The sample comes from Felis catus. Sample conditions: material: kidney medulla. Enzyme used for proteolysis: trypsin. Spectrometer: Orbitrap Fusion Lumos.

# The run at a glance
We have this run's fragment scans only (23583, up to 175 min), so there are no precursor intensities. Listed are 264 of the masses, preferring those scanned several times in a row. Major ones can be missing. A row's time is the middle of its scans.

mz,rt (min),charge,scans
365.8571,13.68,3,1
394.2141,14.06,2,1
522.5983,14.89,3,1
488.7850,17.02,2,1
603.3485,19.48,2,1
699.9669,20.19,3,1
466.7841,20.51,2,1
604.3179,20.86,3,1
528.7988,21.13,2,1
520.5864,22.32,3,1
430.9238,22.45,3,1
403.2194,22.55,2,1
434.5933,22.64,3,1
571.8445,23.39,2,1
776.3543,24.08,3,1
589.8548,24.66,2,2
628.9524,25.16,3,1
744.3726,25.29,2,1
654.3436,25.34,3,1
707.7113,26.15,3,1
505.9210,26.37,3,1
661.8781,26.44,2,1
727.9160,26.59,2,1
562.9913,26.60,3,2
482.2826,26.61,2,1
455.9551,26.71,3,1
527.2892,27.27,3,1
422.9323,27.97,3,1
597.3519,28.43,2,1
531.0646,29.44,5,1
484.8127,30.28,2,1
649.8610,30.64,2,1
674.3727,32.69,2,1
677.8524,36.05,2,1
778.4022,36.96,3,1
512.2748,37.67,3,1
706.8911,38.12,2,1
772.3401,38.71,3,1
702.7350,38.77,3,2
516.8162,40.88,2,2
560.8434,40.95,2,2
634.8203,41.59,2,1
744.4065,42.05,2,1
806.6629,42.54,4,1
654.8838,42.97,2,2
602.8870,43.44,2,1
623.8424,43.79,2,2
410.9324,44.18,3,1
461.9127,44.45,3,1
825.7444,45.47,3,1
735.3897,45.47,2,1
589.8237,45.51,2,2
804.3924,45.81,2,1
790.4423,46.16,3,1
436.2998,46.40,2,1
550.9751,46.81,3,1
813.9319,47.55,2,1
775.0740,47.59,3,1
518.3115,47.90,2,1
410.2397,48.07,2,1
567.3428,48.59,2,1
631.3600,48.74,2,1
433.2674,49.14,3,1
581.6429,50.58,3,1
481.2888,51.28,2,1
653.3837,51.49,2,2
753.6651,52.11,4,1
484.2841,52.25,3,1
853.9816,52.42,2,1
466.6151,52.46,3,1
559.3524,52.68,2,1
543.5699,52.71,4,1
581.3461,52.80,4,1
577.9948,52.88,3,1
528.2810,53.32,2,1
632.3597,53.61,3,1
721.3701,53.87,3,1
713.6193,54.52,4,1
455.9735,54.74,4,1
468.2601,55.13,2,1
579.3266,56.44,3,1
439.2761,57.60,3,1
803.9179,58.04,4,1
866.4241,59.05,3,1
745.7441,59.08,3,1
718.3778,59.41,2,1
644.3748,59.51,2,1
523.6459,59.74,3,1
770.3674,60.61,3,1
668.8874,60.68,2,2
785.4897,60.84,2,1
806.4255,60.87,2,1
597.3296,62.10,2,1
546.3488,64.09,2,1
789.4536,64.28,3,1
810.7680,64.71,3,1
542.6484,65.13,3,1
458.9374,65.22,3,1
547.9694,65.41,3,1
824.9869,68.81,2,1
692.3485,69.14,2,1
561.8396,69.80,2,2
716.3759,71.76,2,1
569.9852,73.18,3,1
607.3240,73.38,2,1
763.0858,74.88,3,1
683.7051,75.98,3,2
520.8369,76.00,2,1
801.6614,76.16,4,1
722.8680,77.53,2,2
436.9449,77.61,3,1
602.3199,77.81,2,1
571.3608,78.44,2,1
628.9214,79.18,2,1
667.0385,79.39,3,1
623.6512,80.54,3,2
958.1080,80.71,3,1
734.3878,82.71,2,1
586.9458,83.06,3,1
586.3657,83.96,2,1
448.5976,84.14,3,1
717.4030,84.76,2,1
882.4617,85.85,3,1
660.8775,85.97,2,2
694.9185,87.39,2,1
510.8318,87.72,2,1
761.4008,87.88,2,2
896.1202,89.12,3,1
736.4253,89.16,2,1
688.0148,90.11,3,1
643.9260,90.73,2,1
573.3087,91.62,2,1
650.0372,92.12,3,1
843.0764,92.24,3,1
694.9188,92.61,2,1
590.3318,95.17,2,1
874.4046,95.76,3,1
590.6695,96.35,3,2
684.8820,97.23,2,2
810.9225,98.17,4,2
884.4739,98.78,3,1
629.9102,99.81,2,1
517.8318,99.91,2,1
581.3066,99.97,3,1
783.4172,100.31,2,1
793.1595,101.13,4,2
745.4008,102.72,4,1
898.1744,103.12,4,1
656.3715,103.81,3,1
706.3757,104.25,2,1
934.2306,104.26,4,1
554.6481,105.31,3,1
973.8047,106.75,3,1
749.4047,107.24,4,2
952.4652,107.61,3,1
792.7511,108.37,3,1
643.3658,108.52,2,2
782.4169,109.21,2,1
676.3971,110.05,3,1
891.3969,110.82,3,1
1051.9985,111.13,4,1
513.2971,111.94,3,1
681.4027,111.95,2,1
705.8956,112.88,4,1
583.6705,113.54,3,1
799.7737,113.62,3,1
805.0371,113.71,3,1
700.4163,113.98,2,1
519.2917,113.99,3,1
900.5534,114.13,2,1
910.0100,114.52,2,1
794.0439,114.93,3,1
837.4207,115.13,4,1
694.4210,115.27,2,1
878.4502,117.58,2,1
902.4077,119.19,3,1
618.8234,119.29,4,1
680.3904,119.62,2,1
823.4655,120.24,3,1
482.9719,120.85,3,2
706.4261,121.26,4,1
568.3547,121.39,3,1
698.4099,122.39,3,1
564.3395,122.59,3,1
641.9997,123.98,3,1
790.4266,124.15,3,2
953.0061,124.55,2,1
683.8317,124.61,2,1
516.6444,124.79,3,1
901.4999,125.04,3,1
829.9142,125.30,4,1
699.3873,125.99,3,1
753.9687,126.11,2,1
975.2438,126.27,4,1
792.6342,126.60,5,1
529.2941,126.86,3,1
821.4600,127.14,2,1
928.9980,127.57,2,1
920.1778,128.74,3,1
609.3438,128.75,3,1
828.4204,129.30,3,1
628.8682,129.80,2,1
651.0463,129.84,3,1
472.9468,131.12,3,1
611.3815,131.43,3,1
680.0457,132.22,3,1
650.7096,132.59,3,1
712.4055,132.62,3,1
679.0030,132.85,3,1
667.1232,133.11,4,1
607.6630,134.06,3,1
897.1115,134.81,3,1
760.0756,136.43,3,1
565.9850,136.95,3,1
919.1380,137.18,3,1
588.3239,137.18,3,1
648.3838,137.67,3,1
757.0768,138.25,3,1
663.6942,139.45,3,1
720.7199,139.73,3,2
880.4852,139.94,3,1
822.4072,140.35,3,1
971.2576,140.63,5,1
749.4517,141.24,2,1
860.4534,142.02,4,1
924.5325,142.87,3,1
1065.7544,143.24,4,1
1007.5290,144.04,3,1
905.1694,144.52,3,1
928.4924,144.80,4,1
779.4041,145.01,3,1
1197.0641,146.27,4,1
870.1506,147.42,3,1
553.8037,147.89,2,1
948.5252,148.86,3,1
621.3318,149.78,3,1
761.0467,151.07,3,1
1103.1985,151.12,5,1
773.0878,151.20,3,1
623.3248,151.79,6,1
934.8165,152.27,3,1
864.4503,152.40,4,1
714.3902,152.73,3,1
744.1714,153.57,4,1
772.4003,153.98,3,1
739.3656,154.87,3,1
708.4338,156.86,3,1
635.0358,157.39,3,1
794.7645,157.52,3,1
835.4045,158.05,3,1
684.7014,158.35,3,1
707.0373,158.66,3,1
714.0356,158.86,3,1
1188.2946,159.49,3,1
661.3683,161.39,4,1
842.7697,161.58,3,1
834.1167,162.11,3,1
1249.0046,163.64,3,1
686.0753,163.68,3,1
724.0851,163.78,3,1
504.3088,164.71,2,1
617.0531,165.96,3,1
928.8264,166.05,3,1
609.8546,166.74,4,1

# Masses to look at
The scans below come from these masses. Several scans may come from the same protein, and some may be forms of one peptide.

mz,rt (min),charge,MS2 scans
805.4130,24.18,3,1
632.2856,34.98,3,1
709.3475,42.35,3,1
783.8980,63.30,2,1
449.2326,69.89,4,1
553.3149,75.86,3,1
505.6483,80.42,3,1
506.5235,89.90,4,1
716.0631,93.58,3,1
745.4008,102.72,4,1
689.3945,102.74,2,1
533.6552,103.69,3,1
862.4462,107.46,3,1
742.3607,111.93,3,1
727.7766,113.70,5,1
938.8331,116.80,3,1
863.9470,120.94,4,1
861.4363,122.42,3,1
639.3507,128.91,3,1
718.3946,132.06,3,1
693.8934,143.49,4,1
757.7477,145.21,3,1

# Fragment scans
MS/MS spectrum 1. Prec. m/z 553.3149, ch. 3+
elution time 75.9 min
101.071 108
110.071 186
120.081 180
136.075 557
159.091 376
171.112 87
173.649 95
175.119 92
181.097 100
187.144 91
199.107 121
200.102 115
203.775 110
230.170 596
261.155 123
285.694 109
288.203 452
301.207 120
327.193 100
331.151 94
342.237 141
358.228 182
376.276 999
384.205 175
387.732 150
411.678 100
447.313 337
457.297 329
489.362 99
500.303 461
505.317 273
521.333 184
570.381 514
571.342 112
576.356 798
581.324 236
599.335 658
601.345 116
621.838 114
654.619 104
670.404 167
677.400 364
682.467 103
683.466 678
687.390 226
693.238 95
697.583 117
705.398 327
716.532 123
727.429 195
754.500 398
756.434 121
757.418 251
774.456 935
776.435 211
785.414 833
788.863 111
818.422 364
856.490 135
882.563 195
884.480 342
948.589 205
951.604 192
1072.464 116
Peak annotations:
- 376.276: y1 +K[TMT6plex]
- 447.313: y2 +A
- 576.356: y3 +E
- 677.400: y4 +T
- 774.456: y5 +P
- 387.732: y5++
- 301.207: b1 +[TMT6plex]-A
- 358.228: b2 +G
- 599.335: b5 +PGS
- 785.414: b6 +W
- 884.480: b7 +V
- 856.490: y6-NH3
- 581.324: b5-H2O
- 571.342: a5
- 757.418: a6
- 171.112: internal PT-CO
- 181.097: internal PT-H2O
- 199.107: internal PT
- 159.091: Imm-W
- 230.170: intact tag
Best match: [TMT6plex]-AGPGSWVPTEAK[TMT6plex]
ID confidence: near certain
Source protein: Syndecan/Neurexin domain-containing protein (SDC4, A0ABI8A6R7)

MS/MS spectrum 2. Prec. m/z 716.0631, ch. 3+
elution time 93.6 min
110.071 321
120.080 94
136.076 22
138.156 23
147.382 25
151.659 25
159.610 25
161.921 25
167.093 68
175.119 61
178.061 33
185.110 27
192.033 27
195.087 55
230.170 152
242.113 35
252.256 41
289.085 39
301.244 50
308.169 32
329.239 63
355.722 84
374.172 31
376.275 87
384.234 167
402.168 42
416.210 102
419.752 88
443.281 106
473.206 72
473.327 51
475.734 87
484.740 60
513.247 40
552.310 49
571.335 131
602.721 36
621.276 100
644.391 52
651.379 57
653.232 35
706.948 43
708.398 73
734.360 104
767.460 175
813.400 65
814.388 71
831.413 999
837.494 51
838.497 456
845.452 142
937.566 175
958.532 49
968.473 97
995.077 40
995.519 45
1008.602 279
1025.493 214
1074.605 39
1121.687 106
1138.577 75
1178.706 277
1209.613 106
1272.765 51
Peak annotations:
- 175.119: y1 +R
- 621.276: y6
- 734.360: y7 +L
- 831.413: y8 +P
- 416.210: y8++
- 968.473: y9 +H
- 484.740: y9++
- 1025.493: y10 +G
- 513.247: y10++
- 1138.577: y11 +L
- 1209.613: y12 +A
- 329.239: b1 +[TMT6plex]-V
- 443.281: b2 +N
- 767.460: b6
- 838.497: b7 +A
- 937.566: b8 +V
- 1008.602: b9 +A
- 1121.687: b10 +L
- 1178.706: b11 +G
- 813.400: y8-H2O
- 814.388: y8-NH3
- 475.734: y9-H2O++
- 301.244: a1
- 167.093: internal GH-CO
- 195.087: internal GH
- 308.169: internal LGH
- 110.071: Imm-H
- 230.170: intact tag
Best match: [TMT6plex]-VNPLGGAVALGHPLGC[Carbamidomethyl]TGAR
ID confidence: near certain
Source protein: Acetyl-CoA acyltransferase 1 (ACAA1, A0ABI7WP67)

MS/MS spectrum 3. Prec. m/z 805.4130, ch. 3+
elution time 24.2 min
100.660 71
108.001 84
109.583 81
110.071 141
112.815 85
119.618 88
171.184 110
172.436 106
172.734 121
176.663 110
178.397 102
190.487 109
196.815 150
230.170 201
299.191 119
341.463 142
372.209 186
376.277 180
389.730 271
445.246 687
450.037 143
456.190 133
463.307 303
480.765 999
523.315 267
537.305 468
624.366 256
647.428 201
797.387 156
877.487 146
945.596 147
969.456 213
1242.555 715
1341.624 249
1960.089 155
Peak annotations:
- 797.387: y7
- 969.456: y9 +AT
- 1242.555: y12 +GSE
- 1341.624: y13 +V
- 523.315: b3 +[TMT6plex]-GHV
- 624.366: b4 +T
- 445.246: b6++ +HQ
- 480.765: b7++ +A
- 537.305: b8++ +L
- 372.209: b5-H2O++
- 110.071: Imm-H
- 230.170: intact tag
Best match: [TMT6plex]-GHVTHQALVGSEATGVSDTYR
ID confidence: very likely
Source protein: TLDc domain-containing protein (IFI44, A0ABI7XJS9)

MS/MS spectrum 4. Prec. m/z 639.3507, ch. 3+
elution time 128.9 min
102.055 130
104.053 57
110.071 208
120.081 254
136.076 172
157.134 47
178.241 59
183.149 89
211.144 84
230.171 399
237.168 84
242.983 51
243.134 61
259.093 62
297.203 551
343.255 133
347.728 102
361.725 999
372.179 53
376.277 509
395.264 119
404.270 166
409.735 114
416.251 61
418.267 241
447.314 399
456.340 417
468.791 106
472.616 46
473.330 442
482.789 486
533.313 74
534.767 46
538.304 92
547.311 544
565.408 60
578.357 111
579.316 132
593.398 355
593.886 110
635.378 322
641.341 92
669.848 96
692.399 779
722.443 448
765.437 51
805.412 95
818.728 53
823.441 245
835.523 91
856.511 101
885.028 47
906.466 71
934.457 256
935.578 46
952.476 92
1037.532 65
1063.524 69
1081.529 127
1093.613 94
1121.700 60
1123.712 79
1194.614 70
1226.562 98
Peak annotations:
- 376.277: y1 +K[TMT6plex]
- 447.314: y2 +A
- 578.357: y3 +M
- 635.378: y4 +G
- 692.399: y5 +G
- 823.441: y6 +M
- 952.476: y7 +E
- 1081.529: y8 +E
- 1194.614: y9 +I
- 343.255: b1 +[TMT6plex]-L
- 456.340: b2 +I
- 593.398: b3 +H
- 297.203: b3++
- 722.443: b4 +E
- 361.725: b4++
- 835.523: b5 +I
- 418.267: b5++
- 482.789: b6++ +E
- 1093.613: b7 +E
- 547.311: b7++
- 641.341: b9++ +MG
- 669.848: b10++ +G
- 1063.524: y8-H2O
- 538.304: b7-H2O++
- 565.408: a3
- 243.134: internal EI
- 259.093: internal EE
- 372.179: internal EIE
- 102.055: Imm-E
- 104.053: Imm-M
- 110.071: Imm-H
- 230.171: intact tag
Best match: [TMT6plex]-LIHEIEEMGGMAK[TMT6plex]
ID confidence: near certain
Source protein: Methylmalonyl-CoA mutase, mitochondrial (MMUT, A0ABI7YG47)

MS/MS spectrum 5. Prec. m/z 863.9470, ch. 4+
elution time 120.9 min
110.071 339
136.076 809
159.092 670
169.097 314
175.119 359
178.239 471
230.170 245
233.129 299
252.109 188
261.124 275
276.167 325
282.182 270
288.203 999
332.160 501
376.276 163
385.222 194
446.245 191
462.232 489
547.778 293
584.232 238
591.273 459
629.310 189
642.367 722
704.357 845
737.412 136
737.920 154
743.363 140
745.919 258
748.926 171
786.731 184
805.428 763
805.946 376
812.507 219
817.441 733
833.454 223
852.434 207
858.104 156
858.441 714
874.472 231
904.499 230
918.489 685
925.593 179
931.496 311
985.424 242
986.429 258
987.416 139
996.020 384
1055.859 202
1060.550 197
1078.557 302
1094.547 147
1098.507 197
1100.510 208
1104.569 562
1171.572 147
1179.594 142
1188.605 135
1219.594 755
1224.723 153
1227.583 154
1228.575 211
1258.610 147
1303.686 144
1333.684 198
Peak annotations:
- 175.119: y1 +R
- 288.203: y2 +I
- 748.926: y12++
- 805.946: y13++ +N
- 874.472: y14++ +H
- 931.496: y15++ +N
- 996.020: y16++ +E
- 446.245: b2 +[TMT6plex]-DT
- 642.367: b4 +PV
- 805.428: b5 +Y
- 904.499: b6 +V
- 1078.557: b8 +SS
- 1055.859: b25+++
- 385.222: y3-H2O
- 1179.594: y19-NH3++
- 1060.550: b8-H2O
- 110.071: Imm-H
- 136.076: Imm-Y
- 159.092: Imm-W
- 230.170: intact tag
Best match: [TMT6plex]-DTPVYVSSPTWENHNGVFSAAGFK[TMT6plex]DIR
ID confidence: very likely
Source protein: Aspartate aminotransferase (GOT1, A0ABI7YEG4)

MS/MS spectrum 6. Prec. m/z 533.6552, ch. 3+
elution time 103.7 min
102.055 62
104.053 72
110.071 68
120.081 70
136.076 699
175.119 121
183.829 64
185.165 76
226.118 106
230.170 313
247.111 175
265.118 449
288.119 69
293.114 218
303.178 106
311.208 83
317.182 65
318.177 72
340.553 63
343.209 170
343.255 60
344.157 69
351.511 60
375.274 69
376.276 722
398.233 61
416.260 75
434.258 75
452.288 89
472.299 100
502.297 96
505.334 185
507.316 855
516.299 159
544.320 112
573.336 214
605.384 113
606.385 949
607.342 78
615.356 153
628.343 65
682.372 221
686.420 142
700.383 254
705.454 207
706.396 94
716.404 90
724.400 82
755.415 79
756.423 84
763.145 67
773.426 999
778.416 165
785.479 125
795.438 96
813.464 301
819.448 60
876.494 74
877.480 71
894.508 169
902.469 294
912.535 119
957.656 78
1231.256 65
Peak annotations:
- 376.276: y1 +K[TMT6plex]
- 507.316: y2 +M
- 606.385: y3 +V
- 705.454: y4 +V
- 452.288: b5
- 795.438: b9
- 894.508: b10 +V
- 778.416: b9-NH3
- 876.494: b10-H2O
- 877.480: b10-NH3
- 226.118: internal GPA
- 344.157: internal ATGN
- 104.053: Imm-M
- 230.170: intact tag
Best match: LGPALATGNVVVMK[TMT6plex]
ID confidence: very likely
Source protein: Aldehyde dehydrogenase domain-containing protein (ALDH2, A0ABI8ADG5)

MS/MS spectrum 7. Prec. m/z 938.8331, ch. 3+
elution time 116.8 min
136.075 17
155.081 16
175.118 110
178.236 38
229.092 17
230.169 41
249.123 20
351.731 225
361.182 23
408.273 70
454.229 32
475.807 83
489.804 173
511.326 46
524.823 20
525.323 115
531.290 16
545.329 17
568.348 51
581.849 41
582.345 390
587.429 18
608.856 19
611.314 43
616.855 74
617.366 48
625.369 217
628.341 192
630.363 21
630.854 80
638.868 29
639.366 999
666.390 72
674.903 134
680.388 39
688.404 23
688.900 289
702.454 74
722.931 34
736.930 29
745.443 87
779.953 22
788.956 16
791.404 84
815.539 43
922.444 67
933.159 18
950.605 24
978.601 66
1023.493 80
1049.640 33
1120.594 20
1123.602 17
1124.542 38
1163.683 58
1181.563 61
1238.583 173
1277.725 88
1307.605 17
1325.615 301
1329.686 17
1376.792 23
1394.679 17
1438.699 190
Peak annotations:
- 175.118: y1 +R
- 361.182: y3 +AD
- 531.290: y5 +GI
- 628.341: y6 +P
- 791.404: y7 +Y
- 922.444: y8 +M
- 1023.493: y9 +T
- 1124.542: y10 +T
- 1181.563: y11 +G
- 1238.583: y12 +G
- 1325.615: y13 +S
- 1438.699: y14 +L
- 587.429: b1 +[TMT6plex]-K[TMT6plex]
- 702.454: b2 +D
- 351.731: b2++
- 815.539: b3 +L
- 408.273: b3++
- 978.601: b4 +Y
- 489.804: b4++
- 1049.640: b5 +A
- 525.323: b5++
- 1163.683: b6 +N
- 582.345: b6++
- 1277.725: b7 +N
- 639.366: b7++
- 1376.792: b8 +V
- 688.900: b8++
- 745.443: b9++ +L
- 788.956: b10++ +S
- 611.314: y6-NH3
- 1307.605: y13-H2O
- 630.363: b7-H2O++
- 630.854: b7-NH3++
- 680.388: b8-NH3++
- 736.930: b9-NH3++
- 779.953: b10-H2O++
- 950.605: a4
- 933.159: precursor-NH3+++
- 155.081: internal PG
- 229.092: internal NN
- 454.229: internal PGIAD
- 136.075: Imm-Y
- 230.169: intact tag
Best match: [TMT6plex]-K[TMT6plex]DLYANNVLSGGTTMYPGIADR
ID confidence: near certain
Source protein: a variant or close relative of Actin, cytoplasmic 1 (ACTB, A0ABI7WIJ4)

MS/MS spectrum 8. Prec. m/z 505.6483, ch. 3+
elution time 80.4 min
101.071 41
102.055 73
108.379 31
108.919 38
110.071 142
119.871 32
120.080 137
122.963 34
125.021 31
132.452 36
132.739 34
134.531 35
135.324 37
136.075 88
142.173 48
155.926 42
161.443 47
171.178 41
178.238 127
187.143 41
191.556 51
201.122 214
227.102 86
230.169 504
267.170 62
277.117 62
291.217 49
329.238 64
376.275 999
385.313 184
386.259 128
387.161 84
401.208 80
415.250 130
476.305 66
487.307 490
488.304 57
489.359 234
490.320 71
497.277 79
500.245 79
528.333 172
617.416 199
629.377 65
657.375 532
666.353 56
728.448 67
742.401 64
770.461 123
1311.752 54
Peak annotations:
- 376.275: y1 +K[TMT6plex]
- 489.359: y2 +L
- 617.416: y3 +Q
- 415.250: b2 +[TMT6plex]-GQ
- 528.333: b3 +L
- 657.375: b4 +E
- 770.461: b5 +L
- 728.448: y4-NH3
- 629.377: a4
- 101.071: Imm-Q
- 102.055: Imm-E
- 230.169: intact tag
Best match: [TMT6plex]-GQLELQQLK[TMT6plex]
ID confidence: near certain
Source protein: SH3 domain-containing protein (BCAR1, A0ABI7W590)

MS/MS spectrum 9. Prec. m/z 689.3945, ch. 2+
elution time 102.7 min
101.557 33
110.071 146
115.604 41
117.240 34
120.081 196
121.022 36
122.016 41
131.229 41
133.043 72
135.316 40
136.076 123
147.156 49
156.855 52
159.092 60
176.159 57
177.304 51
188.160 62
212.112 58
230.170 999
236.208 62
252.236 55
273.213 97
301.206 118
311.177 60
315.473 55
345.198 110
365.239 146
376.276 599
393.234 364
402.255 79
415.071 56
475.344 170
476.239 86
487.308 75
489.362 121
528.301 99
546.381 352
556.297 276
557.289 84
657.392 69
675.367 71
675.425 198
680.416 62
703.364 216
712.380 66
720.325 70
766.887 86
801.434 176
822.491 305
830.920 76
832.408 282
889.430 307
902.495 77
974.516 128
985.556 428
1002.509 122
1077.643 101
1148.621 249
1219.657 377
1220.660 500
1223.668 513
Peak annotations:
- 376.276: y1 +K[TMT6plex]
- 489.362: y2 +I
- 546.381: y3 +G
- 675.425: y4 +E
- 822.491: y5 +F
- 985.556: y6 +Y
- 393.234: b1 +[TMT6plex]-Y
- 556.297: b2 +Y
- 703.364: b3 +F
- 832.408: b4 +E
- 889.430: b5 +G
- 1002.509: b6 +I
- 365.239: a1
- 528.301: a2
- 675.367: a3
- 974.516: a6
- 120.081: Imm-F
- 136.076: Imm-Y
- 230.170: intact tag
Best match: [TMT6plex]-YYFEGIK[TMT6plex]
ID confidence: near certain
Source protein: Activator of Hsp90 ATPase AHSA1-like N-terminal domain-containing protein (AHSA1, A0ABI7ZSU1)

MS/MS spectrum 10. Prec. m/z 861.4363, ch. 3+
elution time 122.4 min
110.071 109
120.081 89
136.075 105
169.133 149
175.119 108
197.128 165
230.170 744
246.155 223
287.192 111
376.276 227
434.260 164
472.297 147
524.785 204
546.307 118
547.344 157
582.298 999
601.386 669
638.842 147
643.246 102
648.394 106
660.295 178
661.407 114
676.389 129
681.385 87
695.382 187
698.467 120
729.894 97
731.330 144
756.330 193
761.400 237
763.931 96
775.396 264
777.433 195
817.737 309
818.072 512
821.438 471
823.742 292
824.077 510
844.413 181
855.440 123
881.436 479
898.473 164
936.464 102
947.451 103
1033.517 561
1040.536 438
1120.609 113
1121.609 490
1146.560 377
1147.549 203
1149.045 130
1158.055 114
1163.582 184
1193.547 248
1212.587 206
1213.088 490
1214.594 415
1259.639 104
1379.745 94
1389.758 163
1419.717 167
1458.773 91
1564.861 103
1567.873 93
Peak annotations:
- 661.407: y4
- 821.438: y5 +C[Carbamidomethyl]
- 936.464: y6 +D
- 1033.517: y7 +P
- 1193.547: y8 +C[Carbamidomethyl]
- 1419.717: y10 +IL
- 287.192: b1 +[TMT6plex]-G
- 434.260: b2 +F
- 547.344: b3 +L
- 648.394: b4 +T
- 777.433: b5 +E
- 524.785: b7++ +RD
- 1163.582: b8 +D
- 582.298: b8++
- 638.842: b9++ +I
- 1389.758: b10 +L
- 695.382: b10++
- 775.396: b11++ +C[Carbamidomethyl]
- 881.436: b13++ +PD
- 1146.560: b8-NH3
- 1259.639: b9-NH3
- 855.440: precursor-H2O+++
- 120.081: Imm-F
- 230.170: intact tag
Best match: [TMT6plex]-GFLTERDDILC[Carbamidomethyl]PDC[Carbamidomethyl]GK[TMT6plex]DI
ID confidence: near certain
Source protein: LIM zinc-binding domain-containing protein (FHL2, A0ABI7W450)

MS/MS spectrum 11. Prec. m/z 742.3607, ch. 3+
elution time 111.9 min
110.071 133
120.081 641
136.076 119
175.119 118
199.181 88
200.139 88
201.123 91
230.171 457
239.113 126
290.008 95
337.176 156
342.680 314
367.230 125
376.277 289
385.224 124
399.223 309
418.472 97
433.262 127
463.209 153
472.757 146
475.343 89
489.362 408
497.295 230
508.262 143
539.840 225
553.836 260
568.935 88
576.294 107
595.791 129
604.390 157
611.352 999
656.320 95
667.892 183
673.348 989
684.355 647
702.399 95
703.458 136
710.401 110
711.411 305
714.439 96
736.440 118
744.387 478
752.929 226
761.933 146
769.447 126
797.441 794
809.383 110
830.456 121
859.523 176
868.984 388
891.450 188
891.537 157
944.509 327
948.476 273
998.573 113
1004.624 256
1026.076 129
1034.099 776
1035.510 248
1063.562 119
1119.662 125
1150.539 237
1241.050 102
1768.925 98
Peak annotations:
- 175.119: y1 +R
- 463.209: y3 +C[Carbamidomethyl]Q
- 576.294: y4 +L
- 673.348: y5 +P
- 337.176: y5++
- 744.387: y6 +A
- 891.450: y7 +F
- 948.476: y8 +G
- 1035.510: y9 +S
- 1150.539: y10 +D
- 367.230: b1 +[TMT6plex]-H
- 684.355: b4 +STE
- 342.680: b4++
- 797.441: b5 +L
- 399.223: b5++
- 944.509: b6 +F
- 472.757: b6++
- 595.791: b8++ +MD
- 656.320: y5-NH3
- 769.447: a5
- 110.071: Imm-H
- 120.081: Imm-F
- 230.171: intact tag
Best match: [TMT6plex]-HSTELFMDSGFAPLC[Carbamidomethyl]QR
ID confidence: near certain
Source protein: acetyl-CoA carboxylase (ACACB, A0ABI8AE72)

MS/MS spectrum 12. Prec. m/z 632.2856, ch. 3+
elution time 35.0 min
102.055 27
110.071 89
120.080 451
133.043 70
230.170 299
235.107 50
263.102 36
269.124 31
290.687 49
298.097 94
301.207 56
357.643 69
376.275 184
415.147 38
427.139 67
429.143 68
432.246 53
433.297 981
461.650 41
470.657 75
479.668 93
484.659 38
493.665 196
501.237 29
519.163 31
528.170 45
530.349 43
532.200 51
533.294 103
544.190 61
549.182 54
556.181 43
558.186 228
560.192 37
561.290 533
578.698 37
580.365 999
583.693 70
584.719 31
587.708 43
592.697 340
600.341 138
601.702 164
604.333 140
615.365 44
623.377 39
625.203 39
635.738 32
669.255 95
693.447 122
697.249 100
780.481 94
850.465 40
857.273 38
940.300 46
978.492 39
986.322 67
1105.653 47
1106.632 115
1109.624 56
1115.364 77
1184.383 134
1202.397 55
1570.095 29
Peak annotations:
- 376.275: y1 +K[TMT6plex]
- 433.297: y2 +G
- 580.365: y3 +F
- 290.687: y3++
- 693.447: y4 +L
- 780.481: y5 +S
- 263.102: b2 +FD
- 560.192: b4 +C[Carbamidomethyl]H
- 697.249: b5 +H
- 857.273: b6 +C[Carbamidomethyl]
- 429.143: b6++
- 986.322: b7 +E
- 493.665: b7++
- 1115.364: b8 +E
- 558.186: b8++
- 1202.397: b9 +S
- 601.702: b9++
- 484.659: b7-H2O++
- 549.182: b8-H2O++
- 1184.383: b9-H2O
- 592.697: b9-H2O++
- 235.107: a2
- 532.200: a4
- 669.255: a5
- 298.097: internal C[Carbamidomethyl]H
- 427.139: internal HC[Carbamidomethyl]E
- 556.181: internal HC[Carbamidomethyl]EE
- 102.055: Imm-E
- 110.071: Imm-H
- 120.080: Imm-F
- 133.043: Imm-C(cam)
- 230.170: intact tag
Best match: FDC[Carbamidomethyl]HHC[Carbamidomethyl]EESLFGK[TMT6plex]
ID confidence: near certain
Source protein: LIM zinc-binding domain-containing protein (FHL2, A0ABI7W450)

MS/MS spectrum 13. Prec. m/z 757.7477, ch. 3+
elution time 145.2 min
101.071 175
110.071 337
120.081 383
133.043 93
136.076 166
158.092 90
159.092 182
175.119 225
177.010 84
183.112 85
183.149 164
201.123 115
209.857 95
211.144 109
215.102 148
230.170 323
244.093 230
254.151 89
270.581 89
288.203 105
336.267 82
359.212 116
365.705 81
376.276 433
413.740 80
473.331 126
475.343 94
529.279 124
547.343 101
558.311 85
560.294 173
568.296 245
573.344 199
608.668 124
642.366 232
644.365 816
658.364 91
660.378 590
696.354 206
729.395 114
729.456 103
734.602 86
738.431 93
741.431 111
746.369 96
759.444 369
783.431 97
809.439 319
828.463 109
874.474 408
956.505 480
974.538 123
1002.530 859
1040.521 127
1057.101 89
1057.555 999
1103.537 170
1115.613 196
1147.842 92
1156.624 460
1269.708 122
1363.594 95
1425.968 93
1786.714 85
Peak annotations:
- 175.119: y1 +R
- 568.296: y4 +HQQ
- 696.354: y5 +Q
- 809.439: y6 +L
- 956.505: y7 +F
- 1057.555: y8 +T
- 529.279: y8++
- 1156.624: y9 +V
- 1269.708: y10 +L
- 359.212: b1 +[TMT6plex]-E
- 573.344: b3 +TL
- 660.378: b4 +S
- 759.444: b5 +V
- 874.474: b6 +D
- 1002.530: b7 +Q
- 1115.613: b8 +L
- 158.092: y1-NH3
- 1040.521: y8-NH3
- 642.366: b4-H2O
- 741.431: b5-H2O
- 974.538: a7
- 183.112: internal LS-H2O
- 201.123: internal LS
- 215.102: internal VD
- 244.093: internal DQ
- 101.071: Imm-Q
- 110.071: Imm-H
- 120.081: Imm-F
- 230.170: intact tag
Best match: [TMT6plex]-ETLSVDQLVTFLQHQQR
ID confidence: near certain
Source protein: Phosphoinositide phospholipase C (PLCD1, A0ABI7WPV0)

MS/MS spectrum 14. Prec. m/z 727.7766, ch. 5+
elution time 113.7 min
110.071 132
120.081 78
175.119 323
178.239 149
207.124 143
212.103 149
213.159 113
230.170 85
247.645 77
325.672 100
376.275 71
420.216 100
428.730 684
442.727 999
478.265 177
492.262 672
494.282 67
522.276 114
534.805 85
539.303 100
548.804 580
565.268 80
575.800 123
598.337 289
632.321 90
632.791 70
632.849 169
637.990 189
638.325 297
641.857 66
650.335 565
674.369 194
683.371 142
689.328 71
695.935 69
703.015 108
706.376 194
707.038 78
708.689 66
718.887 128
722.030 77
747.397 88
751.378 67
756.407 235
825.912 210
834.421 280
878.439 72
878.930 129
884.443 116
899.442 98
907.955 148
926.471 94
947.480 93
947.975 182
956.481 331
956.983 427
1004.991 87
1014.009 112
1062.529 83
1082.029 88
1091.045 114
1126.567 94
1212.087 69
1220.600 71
Peak annotations:
- 175.119: y1 +R
- 494.282: y3 +YR
- 247.645: y3++
- 575.800: y8++
- 834.421: y13++
- 907.955: y14++ +F
- 956.481: y15++ +P
- 637.990: y15+++
- 522.276: b2 +[TMT6plex]-EY
- 650.335: b3 +Q
- 884.443: b5 +PH
- 442.727: b5++
- 492.262: b6++ +V
- 548.804: b7++ +I
- 598.337: b8++ +V
- 641.857: b9++ +S
- 756.407: b12++ +TAG
- 825.912: y13-NH3++
- 899.442: y14-NH3++
- 947.480: y15-H2O++
- 947.975: y15-NH3++
- 1004.991: y16-NH3++
- 1082.029: y18-NH3++
- 632.321: b3-H2O
- 632.849: b9-H2O++
- 683.371: b10-H2O++
- 718.887: b11-H2O++
- 212.103: internal PN
- 213.159: internal VI
- 110.071: Imm-H
- 120.081: Imm-F
- 230.170: intact tag
- 638.325: y15+++ isotope
- 956.983: y15++ isotope
Best match: [TMT6plex]-EYQPHVIVSTAGPNPFSTLTDRELEEYRR isolated at M+1
ID confidence: very likely
Alternatives: [TMT6plex]-EYQPHVIVSTAGPN[Deamidated]PFSTLTDRELEEYRR (long shot)
Source protein: Class II aldolase/adducin N-terminal domain-containing protein (ADD1, A0ABI7ZW12)

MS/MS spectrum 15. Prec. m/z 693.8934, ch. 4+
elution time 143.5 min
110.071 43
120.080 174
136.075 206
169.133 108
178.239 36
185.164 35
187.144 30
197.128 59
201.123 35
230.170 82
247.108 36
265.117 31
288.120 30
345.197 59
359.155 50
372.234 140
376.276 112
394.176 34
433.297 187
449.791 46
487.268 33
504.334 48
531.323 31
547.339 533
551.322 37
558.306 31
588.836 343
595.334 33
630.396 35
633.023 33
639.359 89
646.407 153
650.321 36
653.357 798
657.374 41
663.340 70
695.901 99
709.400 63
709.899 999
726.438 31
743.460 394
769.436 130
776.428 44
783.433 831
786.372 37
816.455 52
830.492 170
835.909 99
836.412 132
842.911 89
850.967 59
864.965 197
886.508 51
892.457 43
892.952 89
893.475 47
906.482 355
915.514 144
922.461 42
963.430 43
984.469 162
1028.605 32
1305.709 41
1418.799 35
Peak annotations:
- 376.276: y1 +K[TMT6plex]
- 433.297: y2 +G
- 547.339: y3 +N
- 646.407: y4 +V
- 743.460: y5 +P
- 372.234: y5++
- 830.492: y6 +S
- 345.197: b1 +[TMT6plex]-D
- 449.791: b4++ +K[TMT6plex]PV
- 531.323: b5++ +Y
- 588.836: b6++ +D
- 1305.709: b7 +E
- 653.357: b7++
- 1418.799: b8 +L
- 709.899: b8++
- 783.433: b9++ +F
- 864.965: b10++ +Y
- 726.438: y5-NH3
- 906.482: b11-H2O++
- 169.133: internal PV-CO
- 197.128: internal PV
- 201.123: internal LS
- 247.108: internal YT-H2O
- 265.117: internal YT
- 120.080: Imm-F
- 136.075: Imm-Y
- 230.170: intact tag
Best match: [TMT6plex]-DK[TMT6plex]PVYDELFYTLSPVNGK[TMT6plex]
ID confidence: near certain
Source protein: EH domain containing 4 (EHD4, A0ABI7XMM9)

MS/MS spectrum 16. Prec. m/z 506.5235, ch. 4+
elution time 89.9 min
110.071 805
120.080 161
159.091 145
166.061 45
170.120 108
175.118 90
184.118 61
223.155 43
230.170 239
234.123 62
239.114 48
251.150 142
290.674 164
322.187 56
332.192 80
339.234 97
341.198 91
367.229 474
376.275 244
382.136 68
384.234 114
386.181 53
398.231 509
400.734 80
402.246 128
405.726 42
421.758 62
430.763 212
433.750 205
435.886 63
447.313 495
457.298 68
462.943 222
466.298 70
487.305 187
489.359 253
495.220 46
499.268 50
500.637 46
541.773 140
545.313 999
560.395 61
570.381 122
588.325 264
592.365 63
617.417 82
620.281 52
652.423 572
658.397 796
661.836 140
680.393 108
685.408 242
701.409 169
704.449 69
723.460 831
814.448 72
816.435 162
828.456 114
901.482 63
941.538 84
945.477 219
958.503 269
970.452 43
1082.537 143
Peak annotations:
- 175.118: y1 +R
- 402.246: y3 +NI
- 588.325: y4 +W
- 701.409: y5 +I
- 816.435: y6 +D
- 945.477: y7 +E
- 1082.537: y8 +H
- 541.773: y8++
- 367.229: b1 +[TMT6plex]-H
- 184.118: b1++
- 466.298: b2 +V
- 290.674: b3++ +N
- 341.198: b4++ +T
- 828.456: b5 +F
- 941.538: b6 +I
- 661.836: b9++ +HED
- 384.234: y3-H2O
- 332.192: b4-H2O++
- 405.726: b5-H2O++
- 339.234: a1
- 382.136: internal HED
- 495.220: internal IHED
- 499.268: internal TFIH
- 110.071: Imm-H
- 120.080: Imm-F
- 159.091: Imm-W
- 230.170: intact tag
Best match: [TMT6plex]-HVNTFIHEDIWNIR
ID confidence: near certain
Source protein: Ribonuclease 4 (RNASE4, A0ABI7XWQ2)

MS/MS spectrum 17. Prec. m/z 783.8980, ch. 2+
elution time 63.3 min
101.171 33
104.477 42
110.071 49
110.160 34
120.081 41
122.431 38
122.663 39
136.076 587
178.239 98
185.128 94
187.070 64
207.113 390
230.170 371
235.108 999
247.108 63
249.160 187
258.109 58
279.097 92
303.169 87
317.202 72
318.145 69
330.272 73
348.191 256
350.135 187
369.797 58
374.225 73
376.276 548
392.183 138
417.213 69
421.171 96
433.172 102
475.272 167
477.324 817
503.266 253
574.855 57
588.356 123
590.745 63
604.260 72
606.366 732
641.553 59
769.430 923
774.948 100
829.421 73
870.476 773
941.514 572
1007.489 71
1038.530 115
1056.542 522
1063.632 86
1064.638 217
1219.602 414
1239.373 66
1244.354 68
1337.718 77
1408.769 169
Peak annotations: none made
Best match: no reliable match

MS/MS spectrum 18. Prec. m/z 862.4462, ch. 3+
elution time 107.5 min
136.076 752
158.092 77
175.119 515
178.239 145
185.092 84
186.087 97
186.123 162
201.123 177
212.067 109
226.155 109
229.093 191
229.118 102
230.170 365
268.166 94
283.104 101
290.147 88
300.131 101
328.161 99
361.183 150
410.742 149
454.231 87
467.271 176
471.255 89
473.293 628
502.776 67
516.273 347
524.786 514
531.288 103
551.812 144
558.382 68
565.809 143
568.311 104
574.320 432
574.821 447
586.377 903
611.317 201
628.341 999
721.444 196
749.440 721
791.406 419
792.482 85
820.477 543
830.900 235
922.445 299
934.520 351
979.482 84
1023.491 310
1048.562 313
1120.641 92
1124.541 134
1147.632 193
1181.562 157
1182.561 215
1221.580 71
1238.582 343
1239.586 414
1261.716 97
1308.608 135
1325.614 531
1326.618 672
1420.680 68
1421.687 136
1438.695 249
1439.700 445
Against scan 7, the neutral mass is about 229.16 Da lighter. Shared peaks include scan 7's y7, y8, y9, y10, y11, y12, y13 and y14. Moved by the same mass, divided by the ion's charge: scan 7's b2 to 473.293, b3 to 586.377, b4 to 749.440, b5 to 820.477, b5++ to 410.742.
Peak annotations:
- 175.119: y1 +R
- 290.147: y2 +D
- 361.183: y3 +A
- 531.288: y5 +GI
- 628.341: y6 +P
- 791.406: y7 +Y
- 922.445: y8 +M
- 1023.491: y9 +T
- 1124.541: y10 +T
- 1181.562: y11 +G
- 1238.582: y12 +G
- 1325.614: y13 +S
- 1438.695: y14 +L
- 473.293: b2 +K[TMT6plex]D
- 586.377: b3 +L
- 749.440: b4 +Y
- 820.477: b5 +A
- 410.742: b5++
- 934.520: b6 +N
- 1048.562: b7 +N
- 524.786: b7++
- 1147.632: b8 +V
- 574.320: b8++
- 158.092: y1-NH3
- 611.317: y6-NH3
- 1420.680: y14-H2O
- 516.273: b7-NH3++
- 565.809: b8-NH3++
- 558.382: a3
- 721.444: a4
- 792.482: a5
- 186.087: internal AN
- 201.123: internal LS
- 229.093: internal NN
- 229.118: internal DL
- 268.166: internal PGI
- 300.131: internal ANN
- 328.161: internal NNV
- 454.231: internal PGIAD
- 136.076: Imm-Y
- 230.170: intact tag
- 574.821: b8++ isotope
- 1182.561: y11 isotope
- 1239.586: y12 isotope
- 1326.618: y13 isotope
Best match: K[TMT6plex]DLYANNVLSGGTTMYPGIADR
ID confidence: very likely
Source protein: a variant or close relative of Actin, cytoplasmic 1 (ACTB, A0ABI7WIJ4)

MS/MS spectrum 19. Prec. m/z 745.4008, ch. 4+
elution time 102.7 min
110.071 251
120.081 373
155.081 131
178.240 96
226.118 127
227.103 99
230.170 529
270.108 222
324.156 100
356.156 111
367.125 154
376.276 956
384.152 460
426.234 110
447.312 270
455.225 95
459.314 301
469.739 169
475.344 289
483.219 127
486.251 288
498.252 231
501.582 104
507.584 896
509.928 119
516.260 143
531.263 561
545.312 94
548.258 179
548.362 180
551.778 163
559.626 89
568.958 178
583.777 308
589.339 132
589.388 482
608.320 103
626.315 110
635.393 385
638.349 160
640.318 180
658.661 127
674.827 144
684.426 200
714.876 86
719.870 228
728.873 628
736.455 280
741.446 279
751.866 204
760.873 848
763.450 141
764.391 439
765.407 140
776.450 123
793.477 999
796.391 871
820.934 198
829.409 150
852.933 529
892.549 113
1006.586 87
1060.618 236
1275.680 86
Peak annotations:
- 376.276: y1 +K[TMT6plex]
- 447.312: y2 +A
- 548.362: y3 +T
- 635.393: y4 +S
- 763.450: y5 +Q
- 1060.618: y8 +PSL
- 459.314: b2 +K[TMT6plex]T
- 684.426: b4 +PQ
- 741.446: b5 +G
- 589.339: b9++
- 324.156: internal PPE
- 426.234: internal PSLQ
- 120.081: Imm-F
- 230.170: intact tag
Best match: K[TMT6plex]TPQGPPEIYSDTQFPSLQSTAK[TMT6plex]
ID confidence: very likely
Source protein: CDV3 homolog (CDV3, A0ABI8A2U5)

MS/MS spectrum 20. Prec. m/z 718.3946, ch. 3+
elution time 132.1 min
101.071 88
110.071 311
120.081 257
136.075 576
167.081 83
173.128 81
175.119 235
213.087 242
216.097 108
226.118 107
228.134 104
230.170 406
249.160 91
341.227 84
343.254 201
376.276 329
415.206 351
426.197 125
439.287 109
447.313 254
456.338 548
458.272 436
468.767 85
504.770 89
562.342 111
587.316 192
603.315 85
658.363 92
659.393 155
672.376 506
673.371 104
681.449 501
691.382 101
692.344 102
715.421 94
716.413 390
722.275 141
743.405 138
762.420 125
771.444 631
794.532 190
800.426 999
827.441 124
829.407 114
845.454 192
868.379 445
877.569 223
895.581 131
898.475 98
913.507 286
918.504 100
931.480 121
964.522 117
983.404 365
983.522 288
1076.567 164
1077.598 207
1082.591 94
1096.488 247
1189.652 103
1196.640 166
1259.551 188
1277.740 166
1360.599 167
Peak annotations:
- 175.119: y1 +R
- 458.272: y4 +PSV
- 587.316: y5 +E
- 743.405: y7 +GV
- 800.426: y8 +G
- 913.507: y9 +L
- 1076.567: y10 +Y
- 1189.652: y11 +L
- 216.097: b2 +SQ
- 964.522: b9
- 1077.598: b10 +L
- 762.420: y14-NH3++
- 931.480: b18-H2O++
- 228.134: internal LGG
- 101.071: Imm-Q
- 110.071: Imm-H
- 136.075: Imm-Y
Best match: SQGLNLHTLLYLGGVEPSVR
ID confidence: very likely
Source protein: Heparan sulfate proteoglycan 2 (HSPG2, A0ABI8AJ26)

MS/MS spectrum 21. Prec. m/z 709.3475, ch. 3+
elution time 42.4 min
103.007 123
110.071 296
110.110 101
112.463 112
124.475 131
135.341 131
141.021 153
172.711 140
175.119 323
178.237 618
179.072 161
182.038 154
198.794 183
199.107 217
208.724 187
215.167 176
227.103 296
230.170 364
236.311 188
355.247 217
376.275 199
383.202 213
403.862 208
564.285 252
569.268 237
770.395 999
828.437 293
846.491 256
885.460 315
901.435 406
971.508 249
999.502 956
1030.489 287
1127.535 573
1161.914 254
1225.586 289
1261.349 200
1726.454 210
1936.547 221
Peak annotations:
- 175.119: y1 +R
- 770.395: y6
- 901.435: y7 +M
- 1030.489: y8 +E
- 1127.535: y9 +P
- 355.247: b3 +RVV
- 828.437: b7
- 885.460: b8 +G
- 999.502: b9 +N
- 1225.586: b11 +PE
- 971.508: a9
- 199.107: internal PE-CO
- 227.103: internal PE
- 110.071: Imm-H
Best match: RVVIAC[Carbamidomethyl]EGNPEMPVHFDR
ID confidence: very likely
Source protein: Ribonuclease 4 (RNASE4, A0ABI7XWQ2)

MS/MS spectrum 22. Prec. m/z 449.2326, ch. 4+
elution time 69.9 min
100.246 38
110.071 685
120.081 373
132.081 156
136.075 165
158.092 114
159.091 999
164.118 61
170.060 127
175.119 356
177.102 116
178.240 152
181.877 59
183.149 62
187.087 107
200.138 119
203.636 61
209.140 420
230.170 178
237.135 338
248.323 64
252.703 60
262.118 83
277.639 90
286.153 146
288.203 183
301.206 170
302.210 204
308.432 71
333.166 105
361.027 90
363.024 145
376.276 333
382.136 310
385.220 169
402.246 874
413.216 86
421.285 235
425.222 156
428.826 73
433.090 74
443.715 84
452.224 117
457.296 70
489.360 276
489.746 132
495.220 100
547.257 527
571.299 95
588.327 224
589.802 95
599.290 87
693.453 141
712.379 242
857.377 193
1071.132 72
Relative to scan 16, this peptide measures about 229.16 Da lighter. Recurring here: scan 16's y1, y3 and y4. Shifted by that mass, divided by the ion's charge: scan 16's b2 to 237.135, b5 to 599.290, b6 to 712.379, b9++ to 547.257.
Peak annotations:
- 175.119: y1 +R
- 288.203: y2 +I
- 402.246: y3 +N
- 588.327: y4 +W
- 237.135: b2 +HV
- 452.224: b4 +NT
- 599.290: b5 +F
- 712.379: b6 +I
- 425.222: b7++ +H
- 489.746: b8++ +E
- 547.257: b9++ +D
- 158.092: y1-NH3
- 385.220: y3-NH3
- 571.299: y4-NH3
- 286.153: y4-NH3++
- 589.802: y9-NH3++
- 333.166: b3-H2O
- 209.140: a2
- 382.136: internal HED
- 495.220: internal IHED
- 110.071: Imm-H
- 120.081: Imm-F
- 159.091: Imm-W
Best match: HVNTFIHEDIWNIR
ID confidence: near certain
Source protein: Ribonuclease 4 (RNASE4, A0ABI7XWQ2)

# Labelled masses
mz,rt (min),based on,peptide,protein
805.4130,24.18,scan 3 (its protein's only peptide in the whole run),[TMT6plex]-GHVTHQALVGSEATGVSDTYR,IFI44 (rests on one peptide)
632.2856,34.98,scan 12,FDC[Carbamidomethyl]HHC[Carbamidomethyl]EESLFGK[TMT6plex],FHL2
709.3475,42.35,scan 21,RVVIAC[Carbamidomethyl]EGNPEMPVHFDR,RNASE4
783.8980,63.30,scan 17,unknown,-
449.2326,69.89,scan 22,HVNTFIHEDIWNIR,RNASE4
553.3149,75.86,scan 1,[TMT6plex]-AGPGSWVPTEAK[TMT6plex],SDC4
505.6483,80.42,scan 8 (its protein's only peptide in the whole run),[TMT6plex]-GQLELQQLK[TMT6plex],BCAR1 (rests on one peptide)
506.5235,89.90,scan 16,[TMT6plex]-HVNTFIHEDIWNIR,RNASE4
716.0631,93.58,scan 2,[TMT6plex]-VNPLGGAVALGHPLGC[Carbamidomethyl]TGAR,ACAA1
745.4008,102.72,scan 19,K[TMT6plex]TPQGPPEIYSDTQFPSLQSTAK[TMT6plex],CDV3
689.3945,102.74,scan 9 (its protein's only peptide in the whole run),[TMT6plex]-YYFEGIK[TMT6plex],AHSA1 (rests on one peptide)
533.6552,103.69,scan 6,LGPALATGNVVVMK[TMT6plex],ALDH2
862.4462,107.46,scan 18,K[TMT6plex]DLYANNVLSGGTTMYPGIADR,a variant or close relative of ACTB
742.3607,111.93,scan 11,[TMT6plex]-HSTELFMDSGFAPLC[Carbamidomethyl]QR,ACACB
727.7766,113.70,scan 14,[TMT6plex]-EYQPHVIVSTAGPNPFSTLTDRELEEYRR isolated at M+1,ADD1
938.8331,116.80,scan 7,[TMT6plex]-K[TMT6plex]DLYANNVLSGGTTMYPGIADR,a variant or close relative of ACTB
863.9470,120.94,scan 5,[TMT6plex]-DTPVYVSSPTWENHNGVFSAAGFK[TMT6plex]DIR,GOT1
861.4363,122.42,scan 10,[TMT6plex]-GFLTERDDILC[Carbamidomethyl]PDC[Carbamidomethyl]GK[TMT6plex]DI,FHL2
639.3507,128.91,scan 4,[TMT6plex]-LIHEIEEMGGMAK[TMT6plex],MMUT
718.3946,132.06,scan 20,SQGLNLHTLLYLGGVEPSVR,HSPG2
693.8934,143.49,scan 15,[TMT6plex]-DK[TMT6plex]PVYDELFYTLSPVNGK[TMT6plex],EHD4
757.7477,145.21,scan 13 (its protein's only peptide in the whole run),[TMT6plex]-ETLSVDQLVTFLQHQQR,PLCD1 (rests on one peptide)

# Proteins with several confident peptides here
- Scans 10 and 12: 2 peptides of LIM zinc-binding domain-containing protein (FHL2, A0ABI7W450). These scans cover residues 6-18 and 263-280 of its 280 residues.
- Scans 16, 21 and 22: 2 peptides of Ribonuclease 4 (RNASE4, A0ABI7XWQ2). These scans cover residues 67-80 and 128-145 of its 145 residues.